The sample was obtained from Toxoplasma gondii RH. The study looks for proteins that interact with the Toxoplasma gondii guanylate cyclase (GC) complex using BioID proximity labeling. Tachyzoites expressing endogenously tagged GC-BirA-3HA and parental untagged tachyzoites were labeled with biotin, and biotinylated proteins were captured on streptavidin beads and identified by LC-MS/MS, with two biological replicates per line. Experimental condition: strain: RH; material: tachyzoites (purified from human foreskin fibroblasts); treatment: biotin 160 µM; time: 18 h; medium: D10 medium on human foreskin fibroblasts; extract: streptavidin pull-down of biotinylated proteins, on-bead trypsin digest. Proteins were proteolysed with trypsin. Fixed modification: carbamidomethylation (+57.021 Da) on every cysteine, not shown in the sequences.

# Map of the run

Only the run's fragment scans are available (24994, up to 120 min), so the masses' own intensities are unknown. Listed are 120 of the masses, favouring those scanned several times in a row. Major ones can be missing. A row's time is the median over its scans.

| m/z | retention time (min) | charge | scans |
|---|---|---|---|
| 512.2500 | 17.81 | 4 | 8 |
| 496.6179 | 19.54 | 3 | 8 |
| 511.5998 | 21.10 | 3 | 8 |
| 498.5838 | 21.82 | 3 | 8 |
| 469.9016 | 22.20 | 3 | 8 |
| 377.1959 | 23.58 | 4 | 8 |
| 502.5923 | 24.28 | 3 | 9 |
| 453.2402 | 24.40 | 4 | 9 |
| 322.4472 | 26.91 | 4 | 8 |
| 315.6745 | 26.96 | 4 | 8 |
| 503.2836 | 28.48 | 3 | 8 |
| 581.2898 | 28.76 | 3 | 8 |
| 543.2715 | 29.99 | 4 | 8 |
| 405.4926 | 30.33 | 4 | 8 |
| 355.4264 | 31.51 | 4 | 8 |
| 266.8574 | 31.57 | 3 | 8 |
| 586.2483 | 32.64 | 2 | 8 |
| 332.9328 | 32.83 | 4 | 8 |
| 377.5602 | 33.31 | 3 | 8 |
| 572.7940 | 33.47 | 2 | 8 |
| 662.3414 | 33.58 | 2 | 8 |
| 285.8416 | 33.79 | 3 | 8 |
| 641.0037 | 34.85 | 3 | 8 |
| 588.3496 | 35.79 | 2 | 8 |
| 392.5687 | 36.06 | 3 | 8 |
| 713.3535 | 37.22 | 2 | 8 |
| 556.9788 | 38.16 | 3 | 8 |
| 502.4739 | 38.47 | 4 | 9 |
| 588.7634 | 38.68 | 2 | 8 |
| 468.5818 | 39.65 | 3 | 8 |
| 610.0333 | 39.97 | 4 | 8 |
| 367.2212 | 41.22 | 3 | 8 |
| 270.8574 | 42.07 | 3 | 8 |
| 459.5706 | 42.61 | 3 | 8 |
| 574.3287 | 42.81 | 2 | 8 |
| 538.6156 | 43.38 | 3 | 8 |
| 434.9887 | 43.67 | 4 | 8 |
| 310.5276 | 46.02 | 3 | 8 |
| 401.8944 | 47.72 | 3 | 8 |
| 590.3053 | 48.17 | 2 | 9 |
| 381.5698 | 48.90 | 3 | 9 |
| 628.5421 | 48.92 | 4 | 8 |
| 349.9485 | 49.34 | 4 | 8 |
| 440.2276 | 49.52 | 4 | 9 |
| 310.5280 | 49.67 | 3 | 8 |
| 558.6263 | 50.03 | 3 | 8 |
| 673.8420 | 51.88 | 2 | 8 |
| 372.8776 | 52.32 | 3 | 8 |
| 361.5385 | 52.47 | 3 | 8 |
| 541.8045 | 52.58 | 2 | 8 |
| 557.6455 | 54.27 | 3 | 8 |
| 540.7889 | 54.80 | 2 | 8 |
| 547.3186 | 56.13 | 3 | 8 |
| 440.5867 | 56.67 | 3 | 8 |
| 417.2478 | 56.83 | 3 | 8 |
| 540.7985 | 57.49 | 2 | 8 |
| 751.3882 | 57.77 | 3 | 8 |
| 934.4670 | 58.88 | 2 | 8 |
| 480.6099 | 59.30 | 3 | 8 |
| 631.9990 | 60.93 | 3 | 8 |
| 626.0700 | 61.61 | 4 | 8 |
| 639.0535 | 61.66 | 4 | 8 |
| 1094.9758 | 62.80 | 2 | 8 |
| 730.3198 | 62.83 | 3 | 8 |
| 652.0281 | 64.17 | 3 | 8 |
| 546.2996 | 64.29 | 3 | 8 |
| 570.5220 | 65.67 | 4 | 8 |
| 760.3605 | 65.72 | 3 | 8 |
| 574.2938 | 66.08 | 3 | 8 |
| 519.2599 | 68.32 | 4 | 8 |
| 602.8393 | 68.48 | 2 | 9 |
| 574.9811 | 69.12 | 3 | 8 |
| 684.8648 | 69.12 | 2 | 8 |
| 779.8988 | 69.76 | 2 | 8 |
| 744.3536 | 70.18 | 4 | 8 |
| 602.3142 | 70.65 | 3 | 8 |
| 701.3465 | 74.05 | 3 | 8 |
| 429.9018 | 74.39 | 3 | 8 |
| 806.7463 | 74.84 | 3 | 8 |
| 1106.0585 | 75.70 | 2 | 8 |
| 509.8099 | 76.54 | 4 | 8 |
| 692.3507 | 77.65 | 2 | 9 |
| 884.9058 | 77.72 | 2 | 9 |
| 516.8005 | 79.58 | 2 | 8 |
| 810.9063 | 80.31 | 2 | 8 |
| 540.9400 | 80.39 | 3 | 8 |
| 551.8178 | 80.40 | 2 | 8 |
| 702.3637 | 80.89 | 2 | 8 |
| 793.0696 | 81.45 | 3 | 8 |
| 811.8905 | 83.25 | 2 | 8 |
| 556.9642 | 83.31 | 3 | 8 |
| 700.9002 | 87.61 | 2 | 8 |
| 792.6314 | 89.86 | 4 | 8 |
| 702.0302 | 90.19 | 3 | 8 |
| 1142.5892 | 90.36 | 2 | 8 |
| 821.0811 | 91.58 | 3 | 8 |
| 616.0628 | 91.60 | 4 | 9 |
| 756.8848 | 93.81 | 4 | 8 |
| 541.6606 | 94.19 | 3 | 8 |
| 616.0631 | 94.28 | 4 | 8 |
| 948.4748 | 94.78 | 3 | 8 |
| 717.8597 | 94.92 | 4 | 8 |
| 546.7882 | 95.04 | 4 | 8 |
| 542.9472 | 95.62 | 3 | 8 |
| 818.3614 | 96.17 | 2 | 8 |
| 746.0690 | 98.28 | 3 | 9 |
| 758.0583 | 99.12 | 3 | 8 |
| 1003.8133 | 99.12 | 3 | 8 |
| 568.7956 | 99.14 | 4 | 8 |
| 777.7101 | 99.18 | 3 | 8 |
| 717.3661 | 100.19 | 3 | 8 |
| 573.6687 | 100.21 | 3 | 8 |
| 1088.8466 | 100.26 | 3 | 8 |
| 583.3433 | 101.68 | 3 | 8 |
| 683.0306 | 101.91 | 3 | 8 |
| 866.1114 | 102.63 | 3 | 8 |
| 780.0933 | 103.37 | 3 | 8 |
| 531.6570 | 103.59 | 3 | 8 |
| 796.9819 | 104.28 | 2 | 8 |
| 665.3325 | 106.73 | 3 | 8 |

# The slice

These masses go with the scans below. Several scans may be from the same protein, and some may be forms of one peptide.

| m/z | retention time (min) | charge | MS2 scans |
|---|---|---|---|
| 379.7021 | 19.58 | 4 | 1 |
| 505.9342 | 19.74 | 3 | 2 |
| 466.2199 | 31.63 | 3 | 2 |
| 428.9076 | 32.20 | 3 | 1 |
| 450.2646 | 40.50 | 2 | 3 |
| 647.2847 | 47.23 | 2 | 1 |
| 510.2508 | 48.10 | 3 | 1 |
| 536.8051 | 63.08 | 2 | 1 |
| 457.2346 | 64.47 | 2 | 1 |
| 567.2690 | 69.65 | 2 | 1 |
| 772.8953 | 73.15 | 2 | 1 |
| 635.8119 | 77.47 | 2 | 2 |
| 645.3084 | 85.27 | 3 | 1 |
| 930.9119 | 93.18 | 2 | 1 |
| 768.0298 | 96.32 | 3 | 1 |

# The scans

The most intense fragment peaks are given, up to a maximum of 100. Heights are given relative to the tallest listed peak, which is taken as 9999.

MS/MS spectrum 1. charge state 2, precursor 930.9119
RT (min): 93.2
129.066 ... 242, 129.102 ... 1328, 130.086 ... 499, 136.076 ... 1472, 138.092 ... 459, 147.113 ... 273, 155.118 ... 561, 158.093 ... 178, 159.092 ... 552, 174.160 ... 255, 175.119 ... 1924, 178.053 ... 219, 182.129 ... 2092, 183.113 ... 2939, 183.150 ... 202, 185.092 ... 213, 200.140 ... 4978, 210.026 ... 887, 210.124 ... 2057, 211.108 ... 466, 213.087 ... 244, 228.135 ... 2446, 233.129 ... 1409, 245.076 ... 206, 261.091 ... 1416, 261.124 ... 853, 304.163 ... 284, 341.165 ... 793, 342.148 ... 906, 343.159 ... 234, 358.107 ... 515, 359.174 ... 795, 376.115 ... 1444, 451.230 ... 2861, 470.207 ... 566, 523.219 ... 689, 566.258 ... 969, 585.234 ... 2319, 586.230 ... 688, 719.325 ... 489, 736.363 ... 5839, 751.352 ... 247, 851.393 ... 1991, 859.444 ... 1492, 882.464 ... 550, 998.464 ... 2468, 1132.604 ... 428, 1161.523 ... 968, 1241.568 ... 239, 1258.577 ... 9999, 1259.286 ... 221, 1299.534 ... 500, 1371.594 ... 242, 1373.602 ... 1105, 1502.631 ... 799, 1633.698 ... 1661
Matched peaks: 136.08 is immonium Y | 158.09 is y(1)-NH3 | 175.12 is y(1) | 185.09 is internal DP-CO | 200.14 is a(2) | 210.12 is b(2)-H2O | 211.11 is b(2)-NH3 | 213.09 is internal DP | 228.14 is b(2) | 233.13 is internal PY-CO | 245.08 is internal ED | 261.09 is internal ME | 261.12 is internal PY | 304.16 is y(2) | 341.17 is b(3)-H2O | 342.15 is b(3)-NH3 | 358.11 is internal MED-H2O | 359.17 is b(3) | 376.12 is internal MED | 451.23 is y(3) | 470.21 is b(4)-H2O | 523.22 is internal DPYF | 566.26 is y(4) | 585.23 is b(5)-H2O | 736.36 is y(6) | 851.39 is y(7) | 998.46 is y(8) | 1161.52 is y(9) | 1258.58 is y(10) | 1373.60 is y(11) | 1633.70 is y(13)
Peptide call: QVMEDPYFDGIDFER (almost certain)

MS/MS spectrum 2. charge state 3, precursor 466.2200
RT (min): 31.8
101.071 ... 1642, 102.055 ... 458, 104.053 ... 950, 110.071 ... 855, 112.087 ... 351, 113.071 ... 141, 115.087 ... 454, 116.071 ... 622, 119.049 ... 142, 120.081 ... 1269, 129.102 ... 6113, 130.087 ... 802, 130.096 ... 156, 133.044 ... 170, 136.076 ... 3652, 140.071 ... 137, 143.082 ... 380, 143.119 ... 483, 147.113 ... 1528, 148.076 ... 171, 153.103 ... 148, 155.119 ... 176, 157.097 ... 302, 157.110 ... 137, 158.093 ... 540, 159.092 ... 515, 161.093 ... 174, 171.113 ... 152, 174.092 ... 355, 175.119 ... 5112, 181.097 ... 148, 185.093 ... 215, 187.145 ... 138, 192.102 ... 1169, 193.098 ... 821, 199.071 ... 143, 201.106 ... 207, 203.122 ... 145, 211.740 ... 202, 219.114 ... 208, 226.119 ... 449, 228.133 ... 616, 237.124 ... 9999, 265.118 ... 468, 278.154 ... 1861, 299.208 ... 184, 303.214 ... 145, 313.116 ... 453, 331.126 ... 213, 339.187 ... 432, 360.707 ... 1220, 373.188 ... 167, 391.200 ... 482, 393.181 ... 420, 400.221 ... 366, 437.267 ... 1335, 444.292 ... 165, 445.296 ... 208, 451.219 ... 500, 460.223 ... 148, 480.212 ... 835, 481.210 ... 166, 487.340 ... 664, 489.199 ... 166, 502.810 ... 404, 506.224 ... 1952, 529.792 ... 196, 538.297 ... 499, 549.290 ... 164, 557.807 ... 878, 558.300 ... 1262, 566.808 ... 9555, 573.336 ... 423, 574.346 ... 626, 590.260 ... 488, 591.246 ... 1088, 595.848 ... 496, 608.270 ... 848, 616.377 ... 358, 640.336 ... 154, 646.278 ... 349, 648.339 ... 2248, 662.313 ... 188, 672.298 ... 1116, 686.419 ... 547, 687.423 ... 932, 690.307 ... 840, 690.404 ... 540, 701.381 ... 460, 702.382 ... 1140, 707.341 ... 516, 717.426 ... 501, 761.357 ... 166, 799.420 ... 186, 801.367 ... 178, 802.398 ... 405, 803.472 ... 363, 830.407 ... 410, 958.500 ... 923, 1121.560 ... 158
Matched peaks: 101.07 is immonium Q | 104.05 is immonium M | 120.08 is immonium F | 129.10 is y(1)-H2O | 130.09 is y(1)-NH3 | 147.11 is y(1) | 278.15 is y(2) | 373.19 is b(3)-H2O | 391.20 is b(3) | 393.18 is y(3) | 480.21 is y(4) | 489.20 is b(4)-NH3 | 506.22 is b(4) | 590.26 is y(5)-H2O | 591.25 is y(5)-NH3 | 608.27 is y(5) | 662.31 is a(6) | 672.30 is b(6)-H2O | 690.31 is b(6) | 707.34 is y(6)
Peptide call: KFDDPSVQSDMK (almost certain)

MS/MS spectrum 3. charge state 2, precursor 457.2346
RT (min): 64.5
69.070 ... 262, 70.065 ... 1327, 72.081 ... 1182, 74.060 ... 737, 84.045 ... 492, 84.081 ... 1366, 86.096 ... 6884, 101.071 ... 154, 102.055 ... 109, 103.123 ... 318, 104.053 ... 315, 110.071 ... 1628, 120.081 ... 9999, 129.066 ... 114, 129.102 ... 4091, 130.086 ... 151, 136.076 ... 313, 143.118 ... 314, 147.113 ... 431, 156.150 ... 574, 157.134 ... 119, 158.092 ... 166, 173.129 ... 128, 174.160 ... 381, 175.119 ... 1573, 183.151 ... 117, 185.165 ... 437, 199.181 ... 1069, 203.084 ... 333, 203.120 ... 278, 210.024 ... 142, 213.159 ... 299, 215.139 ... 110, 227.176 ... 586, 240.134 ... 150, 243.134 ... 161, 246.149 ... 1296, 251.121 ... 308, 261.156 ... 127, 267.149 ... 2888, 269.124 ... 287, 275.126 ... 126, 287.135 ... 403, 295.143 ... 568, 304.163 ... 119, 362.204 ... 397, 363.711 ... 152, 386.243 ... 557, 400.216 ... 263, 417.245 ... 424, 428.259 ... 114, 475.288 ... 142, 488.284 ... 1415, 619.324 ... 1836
Matched peaks: 84.05 is immonium E-H2O | 86.10 is immonium L/I | 102.06 is immonium E | 104.05 is immonium M | 120.08 is immonium F | 158.09 is y(1)-NH3 | 175.12 is y(1) | 203.08 is internal MA | 215.14 is internal IE-CO | 243.13 is internal IE | 267.15 is a(2) | 287.14 is y(2)-NH3 | 295.14 is b(2) | 304.16 is y(2) | 400.22 is y(3)-NH3 | 417.25 is y(3) | 488.28 is y(4) | 619.32 is y(5)
Peptide call: FFMAIER (almost certain)

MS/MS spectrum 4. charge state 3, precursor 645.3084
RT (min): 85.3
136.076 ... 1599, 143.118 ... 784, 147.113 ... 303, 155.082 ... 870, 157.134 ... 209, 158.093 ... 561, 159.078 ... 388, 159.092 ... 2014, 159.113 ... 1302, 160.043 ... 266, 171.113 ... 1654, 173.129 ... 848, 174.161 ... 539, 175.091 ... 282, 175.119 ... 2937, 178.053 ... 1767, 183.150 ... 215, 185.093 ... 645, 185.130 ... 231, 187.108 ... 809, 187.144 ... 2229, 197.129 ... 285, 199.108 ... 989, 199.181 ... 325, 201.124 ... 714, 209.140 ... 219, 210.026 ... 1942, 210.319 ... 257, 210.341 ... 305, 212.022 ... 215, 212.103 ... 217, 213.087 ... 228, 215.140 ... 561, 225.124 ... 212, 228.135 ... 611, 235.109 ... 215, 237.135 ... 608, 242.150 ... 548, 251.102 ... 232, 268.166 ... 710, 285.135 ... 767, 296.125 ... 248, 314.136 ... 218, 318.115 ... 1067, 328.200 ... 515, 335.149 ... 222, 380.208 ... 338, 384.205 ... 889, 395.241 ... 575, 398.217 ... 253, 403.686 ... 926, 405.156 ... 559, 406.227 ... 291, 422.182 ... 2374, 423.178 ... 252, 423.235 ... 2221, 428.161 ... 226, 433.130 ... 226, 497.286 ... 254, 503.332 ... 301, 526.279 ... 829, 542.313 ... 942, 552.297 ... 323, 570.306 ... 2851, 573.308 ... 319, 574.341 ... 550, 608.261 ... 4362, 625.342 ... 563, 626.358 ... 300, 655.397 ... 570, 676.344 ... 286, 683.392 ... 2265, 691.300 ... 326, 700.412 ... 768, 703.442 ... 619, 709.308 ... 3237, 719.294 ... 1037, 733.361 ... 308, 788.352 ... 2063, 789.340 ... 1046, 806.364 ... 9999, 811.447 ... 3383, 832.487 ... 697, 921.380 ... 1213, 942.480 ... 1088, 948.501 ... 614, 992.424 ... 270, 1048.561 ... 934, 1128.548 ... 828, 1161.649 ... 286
Matched peaks: 158.09 is y(1)-NH3 | 159.09 is immonium W | 159.11 is a(2) | 171.11 is internal PT-CO | 175.12 is y(1) | 185.09 is internal DP-CO | 187.11 is b(2) | 199.11 is internal PT | 209.14 is internal VH-CO | 213.09 is internal DP | 237.14 is internal VH | 242.15 is internal LQ | 268.17 is b(3)-H2O | 285.14 is internal HF | 296.13 is y(4)-NH3++ | 314.14 is internal DPT | 335.15 is y(2) | 384.21 is internal VHF | 395.24 is a(4) | 398.22 is internal HFL | 403.69 is y(6)++ | 405.16 is y(3)-NH3 | 406.23 is b(7)++ | 422.18 is y(3) | 423.24 is b(4) | 497.29 is internal VHFL | 526.28 is internal HFLQ | 542.31 is a(5) | 552.30 is b(5)-H2O | 570.31 is b(5) | 608.26 is y(4) | 655.40 is a(6) | 683.39 is b(6) | 691.30 is y(5)-H2O | 709.31 is y(5) | 788.35 is y(6)-H2O | 789.34 is y(6)-NH3 | 806.36 is y(6) | 811.45 is b(7) | 921.38 is y(7) | 942.48 is b(8) | 992.42 is y(8) | 1128.55 is b(10)
Peptide call: SVVHFLQMADPTWSCR (almost certain)

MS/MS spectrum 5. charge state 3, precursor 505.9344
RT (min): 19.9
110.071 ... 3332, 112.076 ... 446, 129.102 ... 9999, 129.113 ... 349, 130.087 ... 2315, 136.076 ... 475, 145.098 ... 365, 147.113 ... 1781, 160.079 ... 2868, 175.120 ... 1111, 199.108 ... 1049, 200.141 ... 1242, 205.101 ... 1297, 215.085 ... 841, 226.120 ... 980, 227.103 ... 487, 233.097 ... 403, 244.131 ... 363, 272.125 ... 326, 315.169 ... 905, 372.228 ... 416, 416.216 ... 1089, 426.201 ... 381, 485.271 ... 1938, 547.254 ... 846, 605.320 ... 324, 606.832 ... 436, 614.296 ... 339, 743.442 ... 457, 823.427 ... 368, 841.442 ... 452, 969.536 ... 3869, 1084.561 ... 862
Matched peaks: 129.10 is y(1)-H2O | 129.11 is immonium R | 130.09 is y(1)-NH3 | 147.11 is y(1) | 205.10 is a(2) | 215.09 is b(2)-H2O | 233.10 is b(2) | 315.17 is internal AKD | 372.23 is y(6)++ | 416.22 is internal TAKD | 485.27 is y(8)++ | 547.25 is b(5) | 606.83 is y(10)++ | 743.44 is y(6) | 969.54 is y(8) | 1084.56 is y(9)
Peptide call: MTAKDPEERPTLK (almost certain)

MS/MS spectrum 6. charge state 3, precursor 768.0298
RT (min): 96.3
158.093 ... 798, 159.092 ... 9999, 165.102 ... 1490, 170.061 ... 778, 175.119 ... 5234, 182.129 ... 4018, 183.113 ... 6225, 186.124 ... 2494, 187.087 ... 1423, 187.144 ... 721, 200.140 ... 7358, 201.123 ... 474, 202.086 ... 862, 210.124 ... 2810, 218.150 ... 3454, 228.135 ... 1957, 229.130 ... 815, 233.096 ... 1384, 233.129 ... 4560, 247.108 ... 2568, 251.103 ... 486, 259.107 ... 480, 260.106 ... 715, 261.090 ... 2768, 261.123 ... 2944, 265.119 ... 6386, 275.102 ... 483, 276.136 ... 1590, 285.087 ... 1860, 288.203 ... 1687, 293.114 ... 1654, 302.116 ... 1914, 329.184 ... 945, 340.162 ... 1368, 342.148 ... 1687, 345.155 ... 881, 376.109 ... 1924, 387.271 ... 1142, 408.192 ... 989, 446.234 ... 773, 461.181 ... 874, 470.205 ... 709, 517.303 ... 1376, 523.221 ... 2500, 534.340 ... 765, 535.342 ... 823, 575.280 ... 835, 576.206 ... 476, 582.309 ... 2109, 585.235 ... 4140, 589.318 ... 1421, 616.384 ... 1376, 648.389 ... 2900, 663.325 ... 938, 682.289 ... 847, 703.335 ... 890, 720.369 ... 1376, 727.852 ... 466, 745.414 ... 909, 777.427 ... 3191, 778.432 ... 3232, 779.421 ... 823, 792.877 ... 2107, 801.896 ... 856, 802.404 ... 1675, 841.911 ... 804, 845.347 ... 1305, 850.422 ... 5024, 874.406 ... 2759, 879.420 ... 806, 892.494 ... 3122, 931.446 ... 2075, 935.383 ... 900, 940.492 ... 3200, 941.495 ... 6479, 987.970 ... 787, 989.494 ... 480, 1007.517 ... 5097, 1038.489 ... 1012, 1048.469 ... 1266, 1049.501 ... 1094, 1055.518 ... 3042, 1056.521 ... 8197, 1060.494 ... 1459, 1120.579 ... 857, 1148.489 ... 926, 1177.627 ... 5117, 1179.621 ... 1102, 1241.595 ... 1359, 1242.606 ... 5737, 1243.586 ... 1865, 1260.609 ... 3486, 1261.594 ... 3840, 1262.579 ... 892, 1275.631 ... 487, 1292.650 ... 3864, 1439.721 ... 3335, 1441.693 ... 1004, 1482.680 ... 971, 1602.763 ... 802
Against scan 1, the neutral mass is about 441.26 Da heavier. The peaks in common include that scan's b(2). Shifted by that mass: that scan's y(1) to 616.38 (y(5) here), y(2) to 745.41 (y(6) here), y(3) to 892.49 (y(7) here), y(4) to 1007.52 (y(8) here), y(6) to 1177.63 (y(10) here).
Matched peaks: 200.14 is a(2) | 201.12 is y(2)-NH3 | 210.12 is b(2)-H2O | 218.15 is y(2) | 228.14 is b(2) | 329.18 is y(3)-H2O | 342.15 is b(3)-NH3 | 408.19 is internal PYF | 470.21 is b(4)-H2O | 523.22 is internal DPYF | 585.24 is b(5)-H2O | 589.32 is y(10)++ | 616.38 is y(5) | 682.29 is b(6)-H2O | 720.37 is y(12)++ | 745.41 is y(6) | 801.90 is y(13)++ | 841.91 is y(14)-NH3++ | 845.35 is b(7)-H2O | 850.42 is y(14)++ | 892.49 is y(7) | 989.49 is y(8)-H2O | 1007.52 is y(8) | 1177.63 is y(10) | 1275.63 is y(11)-NH3 | 1292.65 is y(11) | 1439.72 is y(12) | 1602.76 is y(13)
Peptide call: QVMEDPYFDGIDFERLEAK (almost certain)
Probably mixed in: EYWDYENFVIR, charge 2, m/z 767.36; its peaks: 175.12 is y(1) | 288.20 is y(2) | 293.11 is b(2) | 387.27 is y(3) | 534.34 is y(4) | 648.39 is y(5) | 777.43 is y(6) | 940.49 is y(7) | 1055.52 is y(8) | 1241.60 is y(9)

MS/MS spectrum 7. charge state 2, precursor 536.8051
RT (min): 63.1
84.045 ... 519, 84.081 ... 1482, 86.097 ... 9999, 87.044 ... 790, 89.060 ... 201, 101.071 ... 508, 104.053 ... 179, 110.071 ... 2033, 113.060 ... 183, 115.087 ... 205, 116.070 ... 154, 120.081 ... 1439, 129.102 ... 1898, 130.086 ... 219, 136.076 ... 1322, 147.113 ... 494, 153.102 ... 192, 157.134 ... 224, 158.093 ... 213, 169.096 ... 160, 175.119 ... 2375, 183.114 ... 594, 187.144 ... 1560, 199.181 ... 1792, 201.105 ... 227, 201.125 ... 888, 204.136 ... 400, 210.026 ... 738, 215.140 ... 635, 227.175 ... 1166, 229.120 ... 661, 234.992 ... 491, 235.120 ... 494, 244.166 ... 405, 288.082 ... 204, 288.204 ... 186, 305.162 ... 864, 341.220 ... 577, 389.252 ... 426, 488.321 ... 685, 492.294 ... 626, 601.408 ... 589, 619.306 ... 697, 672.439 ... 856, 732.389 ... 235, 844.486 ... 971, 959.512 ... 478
Matched peaks: 86.10 is immonium L/I | 158.09 is y(1)-NH3 | 175.12 is y(1) | 187.14 is internal TL-CO | 201.13 is a(2) | 215.14 is internal TL | 229.12 is b(2) | 288.08 is internal DGD | 288.20 is y(2) | 389.25 is y(3) | 488.32 is y(4) | 601.41 is y(5) | 672.44 is y(6) | 844.49 is y(8) | 959.51 is y(9)
Peptide call: IDGDALVTLR (almost certain)

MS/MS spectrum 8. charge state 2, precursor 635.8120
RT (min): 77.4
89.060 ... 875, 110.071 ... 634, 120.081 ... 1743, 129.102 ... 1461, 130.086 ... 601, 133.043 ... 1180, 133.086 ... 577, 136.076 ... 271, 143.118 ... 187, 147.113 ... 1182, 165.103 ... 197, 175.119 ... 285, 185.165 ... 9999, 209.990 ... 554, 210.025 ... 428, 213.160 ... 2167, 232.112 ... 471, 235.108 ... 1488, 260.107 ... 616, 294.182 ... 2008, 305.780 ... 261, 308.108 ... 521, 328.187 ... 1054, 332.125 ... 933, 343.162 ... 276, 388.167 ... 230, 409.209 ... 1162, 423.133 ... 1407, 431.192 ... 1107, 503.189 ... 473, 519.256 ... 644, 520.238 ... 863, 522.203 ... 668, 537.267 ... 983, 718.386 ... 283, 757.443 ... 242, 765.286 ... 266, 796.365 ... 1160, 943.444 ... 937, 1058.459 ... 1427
Matched peaks: 120.08 is immonium F | 129.10 is y(1)-H2O | 130.09 is y(1)-NH3 | 133.04 is immonium C(cam) | 147.11 is y(1) | 185.17 is a(2) | 213.16 is b(2) | 232.11 is internal CV-CO | 260.11 is internal CV | 294.18 is y(2) | 308.11 is internal FC | 328.19 is b(3) | 343.16 is internal VQD | 388.17 is internal CVQ | 409.21 is y(3) | 423.13 is internal DFC | 503.19 is internal CVQD | 519.26 is y(4)-H2O | 520.24 is y(4)-NH3 | 522.20 is internal VDFC | 537.27 is y(4) | 796.37 is y(6) | 943.44 is y(7) | 1058.46 is y(8)
Peptide call: LVDFCVQDFK (almost certain)

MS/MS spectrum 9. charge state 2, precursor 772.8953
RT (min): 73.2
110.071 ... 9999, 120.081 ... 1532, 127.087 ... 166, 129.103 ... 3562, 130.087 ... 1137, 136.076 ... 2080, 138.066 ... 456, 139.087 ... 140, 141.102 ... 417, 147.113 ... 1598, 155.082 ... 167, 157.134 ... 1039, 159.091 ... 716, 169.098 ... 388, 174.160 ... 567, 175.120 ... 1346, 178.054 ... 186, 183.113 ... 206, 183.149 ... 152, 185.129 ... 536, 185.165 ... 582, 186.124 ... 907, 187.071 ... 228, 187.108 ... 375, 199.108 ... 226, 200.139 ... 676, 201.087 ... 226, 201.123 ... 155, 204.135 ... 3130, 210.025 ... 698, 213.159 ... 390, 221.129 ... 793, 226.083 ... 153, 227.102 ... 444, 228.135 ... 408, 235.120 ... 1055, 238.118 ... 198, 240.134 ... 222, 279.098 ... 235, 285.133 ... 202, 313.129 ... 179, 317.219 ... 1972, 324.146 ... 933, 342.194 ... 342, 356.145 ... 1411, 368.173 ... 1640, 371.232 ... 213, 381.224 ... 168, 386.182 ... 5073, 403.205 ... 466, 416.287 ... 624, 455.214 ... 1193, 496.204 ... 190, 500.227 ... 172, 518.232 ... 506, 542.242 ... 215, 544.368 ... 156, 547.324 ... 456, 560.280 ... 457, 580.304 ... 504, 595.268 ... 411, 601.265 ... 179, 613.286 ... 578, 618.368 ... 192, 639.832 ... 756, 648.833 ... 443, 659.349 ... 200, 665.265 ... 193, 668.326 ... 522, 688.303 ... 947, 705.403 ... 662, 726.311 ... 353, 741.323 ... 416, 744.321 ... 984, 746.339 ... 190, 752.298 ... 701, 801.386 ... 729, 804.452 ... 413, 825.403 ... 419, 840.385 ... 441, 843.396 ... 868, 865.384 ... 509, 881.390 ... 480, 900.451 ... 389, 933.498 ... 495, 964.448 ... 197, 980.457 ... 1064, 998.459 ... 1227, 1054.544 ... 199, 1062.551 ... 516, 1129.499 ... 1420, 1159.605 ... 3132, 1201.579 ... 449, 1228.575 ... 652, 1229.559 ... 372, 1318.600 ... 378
Matched peaks: 110.07 is immonium H | 120.08 is immonium F | 129.10 is y(1)-H2O | 130.09 is y(1)-NH3 | 147.11 is y(1) | 185.17 is internal VL-CO | 186.12 is y(2)-H2O | 187.11 is y(2)-NH3 | 199.11 is internal PE-CO | 204.14 is y(2) | 213.16 is internal VL | 221.13 is a(2) | 227.10 is internal PE | 235.12 is internal HP | 285.13 is internal FH | 317.22 is y(3) | 356.15 is internal PEE | 368.17 is b(3)-H2O | 386.18 is b(3) | 416.29 is y(4) | 455.21 is b(8)-H2O++ | 547.32 is y(5) | 580.30 is y(11)++ | 613.29 is internal PEEVSA | 618.37 is y(6) | 639.83 is y(12)-H2O++ | 648.83 is y(12)++ | 705.40 is y(7) | 741.32 is b(6) | 840.39 is b(7) | 933.50 is y(9) | 980.46 is b(9)-H2O | 998.46 is b(9) | 1062.55 is y(10) | 1129.50 is b(10) | 1159.61 is y(11) | 1228.58 is b(11)
Peptide call: TFHPEEVSAMVLGK (almost certain)

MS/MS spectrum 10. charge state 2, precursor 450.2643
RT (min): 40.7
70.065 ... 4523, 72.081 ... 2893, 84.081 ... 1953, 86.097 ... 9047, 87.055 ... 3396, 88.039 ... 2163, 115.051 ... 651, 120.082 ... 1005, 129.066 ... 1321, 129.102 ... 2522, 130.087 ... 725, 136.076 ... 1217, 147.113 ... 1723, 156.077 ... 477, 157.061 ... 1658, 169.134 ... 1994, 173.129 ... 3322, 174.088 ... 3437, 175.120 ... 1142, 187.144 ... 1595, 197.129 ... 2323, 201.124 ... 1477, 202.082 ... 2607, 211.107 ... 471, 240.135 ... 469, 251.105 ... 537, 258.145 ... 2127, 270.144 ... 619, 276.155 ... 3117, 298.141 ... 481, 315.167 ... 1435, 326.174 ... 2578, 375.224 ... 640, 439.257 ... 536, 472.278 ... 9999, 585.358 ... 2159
Matched peaks: 70.07 is immonium P | 72.08 is immonium V | 84.08 is immonium K-NH3 | 86.10 is immonium L/I | 87.06 is a(1) | 129.10 is y(1)-H2O | 130.09 is y(1)-NH3 | 147.11 is y(1) | 169.13 is internal PV-CO | 173.13 is internal SL-CO | 174.09 is a(2) | 197.13 is internal PV | 201.12 is internal SL | 202.08 is b(2) | 258.15 is y(2)-H2O | 276.16 is y(2) | 298.14 is b(3)-NH3 | 315.17 is b(3) | 375.22 is y(3) | 439.26 is internal LPVE | 472.28 is y(4) | 585.36 is y(5)
Peptide call: NSLLPVEK (almost certain)

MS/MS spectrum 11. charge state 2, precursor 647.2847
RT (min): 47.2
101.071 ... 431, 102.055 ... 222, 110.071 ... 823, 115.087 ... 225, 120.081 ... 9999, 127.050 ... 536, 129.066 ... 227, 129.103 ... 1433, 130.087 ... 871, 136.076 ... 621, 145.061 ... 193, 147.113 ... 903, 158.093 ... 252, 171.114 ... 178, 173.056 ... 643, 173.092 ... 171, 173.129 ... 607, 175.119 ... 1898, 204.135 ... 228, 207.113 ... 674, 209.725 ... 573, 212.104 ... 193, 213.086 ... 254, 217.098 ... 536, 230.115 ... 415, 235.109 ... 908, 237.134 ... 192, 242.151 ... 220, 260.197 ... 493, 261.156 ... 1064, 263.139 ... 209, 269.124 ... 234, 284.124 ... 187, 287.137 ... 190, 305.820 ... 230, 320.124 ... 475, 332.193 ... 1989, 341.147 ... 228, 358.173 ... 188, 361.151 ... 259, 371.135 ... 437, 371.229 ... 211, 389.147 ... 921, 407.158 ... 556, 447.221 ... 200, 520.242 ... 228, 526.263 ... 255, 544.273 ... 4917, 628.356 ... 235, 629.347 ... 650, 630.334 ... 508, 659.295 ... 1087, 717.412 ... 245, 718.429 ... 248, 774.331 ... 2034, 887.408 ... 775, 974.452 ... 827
Matched peaks: 101.07 is internal AG-CO | 120.08 is immonium F | 129.07 is internal AG | 129.10 is y(1)-H2O | 130.09 is y(1)-NH3 | 145.06 is a(2) | 147.11 is y(1) | 173.06 is b(2) | 204.14 is y(2) | 207.11 is internal FS-CO | 213.09 is internal DP | 217.10 is internal FS-H2O | 235.11 is internal FS | 261.16 is y(3) | 284.12 is internal PDA | 320.12 is b(3) | 332.19 is y(4) | 341.15 is internal PDAG | 389.15 is b(4)-H2O | 407.16 is b(4) | 447.22 is y(5) | 520.24 is b(5) | 526.26 is y(6)-H2O | 544.27 is y(6) | 659.30 is y(7) | 774.33 is y(8) | 887.41 is y(9) | 974.45 is y(10)
Peptide call: GDFSIDDPDAGGK (almost certain)

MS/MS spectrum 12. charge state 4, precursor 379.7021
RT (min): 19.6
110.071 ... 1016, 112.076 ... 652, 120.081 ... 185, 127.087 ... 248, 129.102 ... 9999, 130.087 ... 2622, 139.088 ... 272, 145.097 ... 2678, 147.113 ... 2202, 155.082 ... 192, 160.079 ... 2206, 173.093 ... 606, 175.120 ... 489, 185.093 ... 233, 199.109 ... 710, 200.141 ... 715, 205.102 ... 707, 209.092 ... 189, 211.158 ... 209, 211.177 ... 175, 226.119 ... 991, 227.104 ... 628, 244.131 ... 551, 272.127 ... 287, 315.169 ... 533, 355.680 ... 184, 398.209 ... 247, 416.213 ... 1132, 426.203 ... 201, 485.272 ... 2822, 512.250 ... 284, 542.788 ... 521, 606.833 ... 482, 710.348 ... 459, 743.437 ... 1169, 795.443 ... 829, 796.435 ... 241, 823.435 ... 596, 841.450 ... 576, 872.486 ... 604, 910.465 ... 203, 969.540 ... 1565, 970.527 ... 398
Same neutral mass as scan 5, at another charge and at about the same time. Shared peaks include that scan's y(1), y(6), y(8), y(8)++ and y(10)++.
Matched peaks: 129.10 is y(1)-H2O | 130.09 is y(1)-NH3 | 147.11 is y(1) | 205.10 is a(2) | 315.17 is internal AKD | 416.21 is internal TAKD | 485.27 is y(8)++ | 512.25 is internal PEER | 542.79 is y(9)++ | 606.83 is y(10)++ | 710.35 is internal PEERPT | 743.44 is y(6) | 872.49 is y(7) | 969.54 is y(8)
Peptide call: MTAKDPEERPTLK (almost certain)

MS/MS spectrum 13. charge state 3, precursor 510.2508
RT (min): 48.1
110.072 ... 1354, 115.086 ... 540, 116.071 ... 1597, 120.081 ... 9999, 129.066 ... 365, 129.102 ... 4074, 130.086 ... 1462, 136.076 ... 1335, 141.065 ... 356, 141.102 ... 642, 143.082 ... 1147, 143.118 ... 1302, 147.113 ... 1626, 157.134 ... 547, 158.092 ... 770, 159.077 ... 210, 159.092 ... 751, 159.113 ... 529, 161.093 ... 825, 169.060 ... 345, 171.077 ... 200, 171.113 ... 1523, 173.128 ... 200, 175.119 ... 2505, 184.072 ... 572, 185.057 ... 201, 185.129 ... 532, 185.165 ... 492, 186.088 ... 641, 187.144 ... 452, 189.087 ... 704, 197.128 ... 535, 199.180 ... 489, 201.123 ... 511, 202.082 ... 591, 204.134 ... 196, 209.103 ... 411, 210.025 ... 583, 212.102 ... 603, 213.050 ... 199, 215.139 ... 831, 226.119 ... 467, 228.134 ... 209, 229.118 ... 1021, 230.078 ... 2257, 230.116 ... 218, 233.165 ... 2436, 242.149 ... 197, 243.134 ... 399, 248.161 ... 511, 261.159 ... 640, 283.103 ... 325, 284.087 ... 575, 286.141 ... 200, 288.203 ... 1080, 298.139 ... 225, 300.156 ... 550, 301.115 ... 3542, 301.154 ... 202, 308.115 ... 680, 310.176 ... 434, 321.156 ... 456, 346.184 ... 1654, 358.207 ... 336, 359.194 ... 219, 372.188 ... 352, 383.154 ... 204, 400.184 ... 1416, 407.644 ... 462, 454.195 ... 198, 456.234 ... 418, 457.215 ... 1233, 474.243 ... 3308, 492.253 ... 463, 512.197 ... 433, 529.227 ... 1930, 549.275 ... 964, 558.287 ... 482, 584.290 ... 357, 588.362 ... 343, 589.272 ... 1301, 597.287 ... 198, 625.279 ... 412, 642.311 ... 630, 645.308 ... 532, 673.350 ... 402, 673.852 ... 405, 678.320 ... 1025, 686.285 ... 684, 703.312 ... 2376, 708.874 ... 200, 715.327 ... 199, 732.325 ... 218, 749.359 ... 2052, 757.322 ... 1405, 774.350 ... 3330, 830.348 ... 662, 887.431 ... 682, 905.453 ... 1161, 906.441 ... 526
Matched peaks: 158.09 is y(1)-NH3 | 175.12 is y(1) | 202.08 is a(2) | 213.05 is b(2)-NH3 | 230.08 is b(2) | 283.10 is b(3)-H2O | 284.09 is b(3)-NH3 | 286.14 is internal DAV | 300.16 is internal AVE | 301.12 is b(3) | 346.18 is y(3) | 372.19 is a(4) | 383.15 is b(4)-NH3 | 400.18 is b(4) | 456.23 is y(4)-H2O | 457.22 is y(4)-NH3 | 474.24 is y(4) | 492.25 is y(9)-NH3++ | 512.20 is b(5)-NH3 | 529.23 is b(5) | 589.27 is y(5) | 625.28 is b(6)-NH3 | 642.31 is b(6) | 686.29 is y(6)-NH3 | 703.31 is y(6) | 757.32 is y(7)-NH3 | 774.35 is y(7) | 887.43 is y(8)
Peptide call: NDAVEIIANDQGNR (almost certain)

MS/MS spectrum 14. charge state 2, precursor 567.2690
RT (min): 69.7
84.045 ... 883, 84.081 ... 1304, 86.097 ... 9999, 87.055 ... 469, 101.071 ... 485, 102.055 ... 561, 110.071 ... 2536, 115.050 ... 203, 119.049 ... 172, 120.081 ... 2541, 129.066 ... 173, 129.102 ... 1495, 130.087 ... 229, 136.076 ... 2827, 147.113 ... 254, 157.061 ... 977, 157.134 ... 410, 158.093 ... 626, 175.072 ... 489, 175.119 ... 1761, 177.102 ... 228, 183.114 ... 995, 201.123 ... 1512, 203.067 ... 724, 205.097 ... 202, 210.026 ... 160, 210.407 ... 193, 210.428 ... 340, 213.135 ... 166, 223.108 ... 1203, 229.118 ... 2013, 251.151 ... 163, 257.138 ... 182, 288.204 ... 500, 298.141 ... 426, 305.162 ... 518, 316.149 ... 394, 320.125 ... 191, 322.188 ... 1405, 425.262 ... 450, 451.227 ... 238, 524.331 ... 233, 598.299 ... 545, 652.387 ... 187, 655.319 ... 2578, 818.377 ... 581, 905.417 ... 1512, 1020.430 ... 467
Matched peaks: 84.05 is immonium E-H2O | 86.10 is immonium L/I | 102.06 is immonium E | 120.08 is immonium F | 136.08 is immonium Y | 158.09 is y(1)-NH3 | 175.07 is internal DS-CO | 175.12 is y(1) | 177.10 is internal GF-CO | 201.12 is a(2) | 203.07 is internal DS | 205.10 is internal GF | 229.12 is b(2) | 298.14 is b(3)-H2O | 305.16 is y(2)-NH3 | 316.15 is b(3) | 322.19 is y(2) | 451.23 is y(3) | 598.30 is y(4) | 655.32 is y(5) | 818.38 is y(6) | 905.42 is y(7) | 1020.43 is y(8)
Peptide call: IDSYGFEFR (almost certain)

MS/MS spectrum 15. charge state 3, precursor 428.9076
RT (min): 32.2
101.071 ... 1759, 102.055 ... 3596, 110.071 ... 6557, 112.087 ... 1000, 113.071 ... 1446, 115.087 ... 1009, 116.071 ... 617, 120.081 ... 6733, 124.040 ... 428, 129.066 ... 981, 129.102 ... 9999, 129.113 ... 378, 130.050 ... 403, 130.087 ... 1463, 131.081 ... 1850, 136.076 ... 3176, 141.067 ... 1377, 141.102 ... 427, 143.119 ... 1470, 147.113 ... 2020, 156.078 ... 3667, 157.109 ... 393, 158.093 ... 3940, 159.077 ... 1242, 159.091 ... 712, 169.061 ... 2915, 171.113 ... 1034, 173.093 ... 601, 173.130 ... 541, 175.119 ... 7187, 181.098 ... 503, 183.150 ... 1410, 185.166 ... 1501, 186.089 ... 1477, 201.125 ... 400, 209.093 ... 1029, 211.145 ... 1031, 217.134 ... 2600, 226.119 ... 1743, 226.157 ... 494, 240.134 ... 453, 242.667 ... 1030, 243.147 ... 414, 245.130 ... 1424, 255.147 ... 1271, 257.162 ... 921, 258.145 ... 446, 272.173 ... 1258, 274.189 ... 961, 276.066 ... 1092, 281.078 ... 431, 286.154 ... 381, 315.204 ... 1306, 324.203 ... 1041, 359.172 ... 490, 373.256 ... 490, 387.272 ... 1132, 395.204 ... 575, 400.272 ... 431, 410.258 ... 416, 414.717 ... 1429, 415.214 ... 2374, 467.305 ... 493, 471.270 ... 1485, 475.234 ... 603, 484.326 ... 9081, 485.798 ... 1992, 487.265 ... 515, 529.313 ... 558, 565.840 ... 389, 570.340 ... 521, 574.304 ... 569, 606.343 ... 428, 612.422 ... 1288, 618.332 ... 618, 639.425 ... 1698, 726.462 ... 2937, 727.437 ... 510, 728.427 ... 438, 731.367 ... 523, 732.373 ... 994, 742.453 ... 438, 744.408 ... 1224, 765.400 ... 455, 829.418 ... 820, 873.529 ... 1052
Matched peaks: 102.06 is immonium E | 112.09 is immonium R-NH3 | 120.08 is immonium F | 129.11 is immonium R | 157.11 is y(1)-H2O | 158.09 is a(2) | 169.06 is b(2)-NH3 | 175.12 is y(1) | 186.09 is b(2) | 242.67 is y(4)++ | 257.16 is y(2)-NH3 | 274.19 is y(2) | 324.20 is y(8)+++ | 359.17 is internal PFN | 387.27 is y(3) | 484.33 is y(4) | 485.80 is y(8)++ | 487.27 is internal PFNK | 612.42 is y(5) | 726.46 is y(6) | 873.53 is y(7)
Peptide call: NAEPFNKPIVR (almost certain)

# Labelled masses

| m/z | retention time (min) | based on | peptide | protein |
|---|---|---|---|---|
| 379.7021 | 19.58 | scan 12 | MTAKDPEERPTLK | ROP35 |
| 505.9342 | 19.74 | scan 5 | MTAKDPEERPTLK | ROP35 |
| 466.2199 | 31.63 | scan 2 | KFDDPSVQSDMK | Heat shock protein 70, putative (A0A0F7V4M1) |
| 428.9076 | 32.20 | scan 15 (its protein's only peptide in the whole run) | NAEPFNKPIVR | Peptidase M16 domain containing protein (A0A0F7UYH6) (rests on one peptide) |
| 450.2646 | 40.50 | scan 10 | NSLLPVEK | Heat shock protein 70, putative (A0A0F7V4M1) |
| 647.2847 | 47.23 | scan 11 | GDFSIDDPDAGGK | ROP35 |
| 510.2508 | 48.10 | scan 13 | NDAVEIIANDQGNR | Heat shock protein 70, putative (A0A0F7V4M1) |
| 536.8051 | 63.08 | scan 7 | IDGDALVTLR | Uncharacterized protein (B6KA39) |
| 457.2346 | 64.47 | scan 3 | FFMAIER | Uncharacterized protein (B6KA39) |
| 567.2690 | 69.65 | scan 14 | IDSYGFEFR | Uncharacterized protein (B6KA39) |
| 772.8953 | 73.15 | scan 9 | TFHPEEVSAMVLGK | Heat shock protein 70, putative (A0A0F7V4M1) |
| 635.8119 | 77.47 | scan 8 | LVDFCVQDFK | Heat shock protein 70, putative (A0A0F7V4M1) |
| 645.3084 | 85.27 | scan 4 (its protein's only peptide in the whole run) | SVVHFLQMADPTWSCR | Rhoptry protein (A0A125YXY8) (rests on one peptide) |
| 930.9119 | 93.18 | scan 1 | QVMEDPYFDGIDFER | ROP35 |
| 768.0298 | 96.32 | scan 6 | QVMEDPYFDGIDFERLEAK | ROP35 |

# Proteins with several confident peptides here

- Scans 1, 5, 6, 11 and 12: 4 peptides of Serine/threonine-protein kinase WNG1 (ROP35, A0A7J6K7Y0). These scans cover residues 573-604 and 612-624 of its 640 residues.
- Scans 2, 8, 9, 10 and 13: 5 peptides of Heat shock protein 70, putative (BN1205_021100, A0A0F7V4M1). These scans cover residues 23-36, 77-88, 114-127, 238-247 and 314-321 of its 667 residues.
- Scans 3, 7 and 14: 3 peptides of Uncharacterized protein (BN1205_093740, B6KA39). These scans cover residues 666-674, 759-765 and 863-872 of its 960 residues.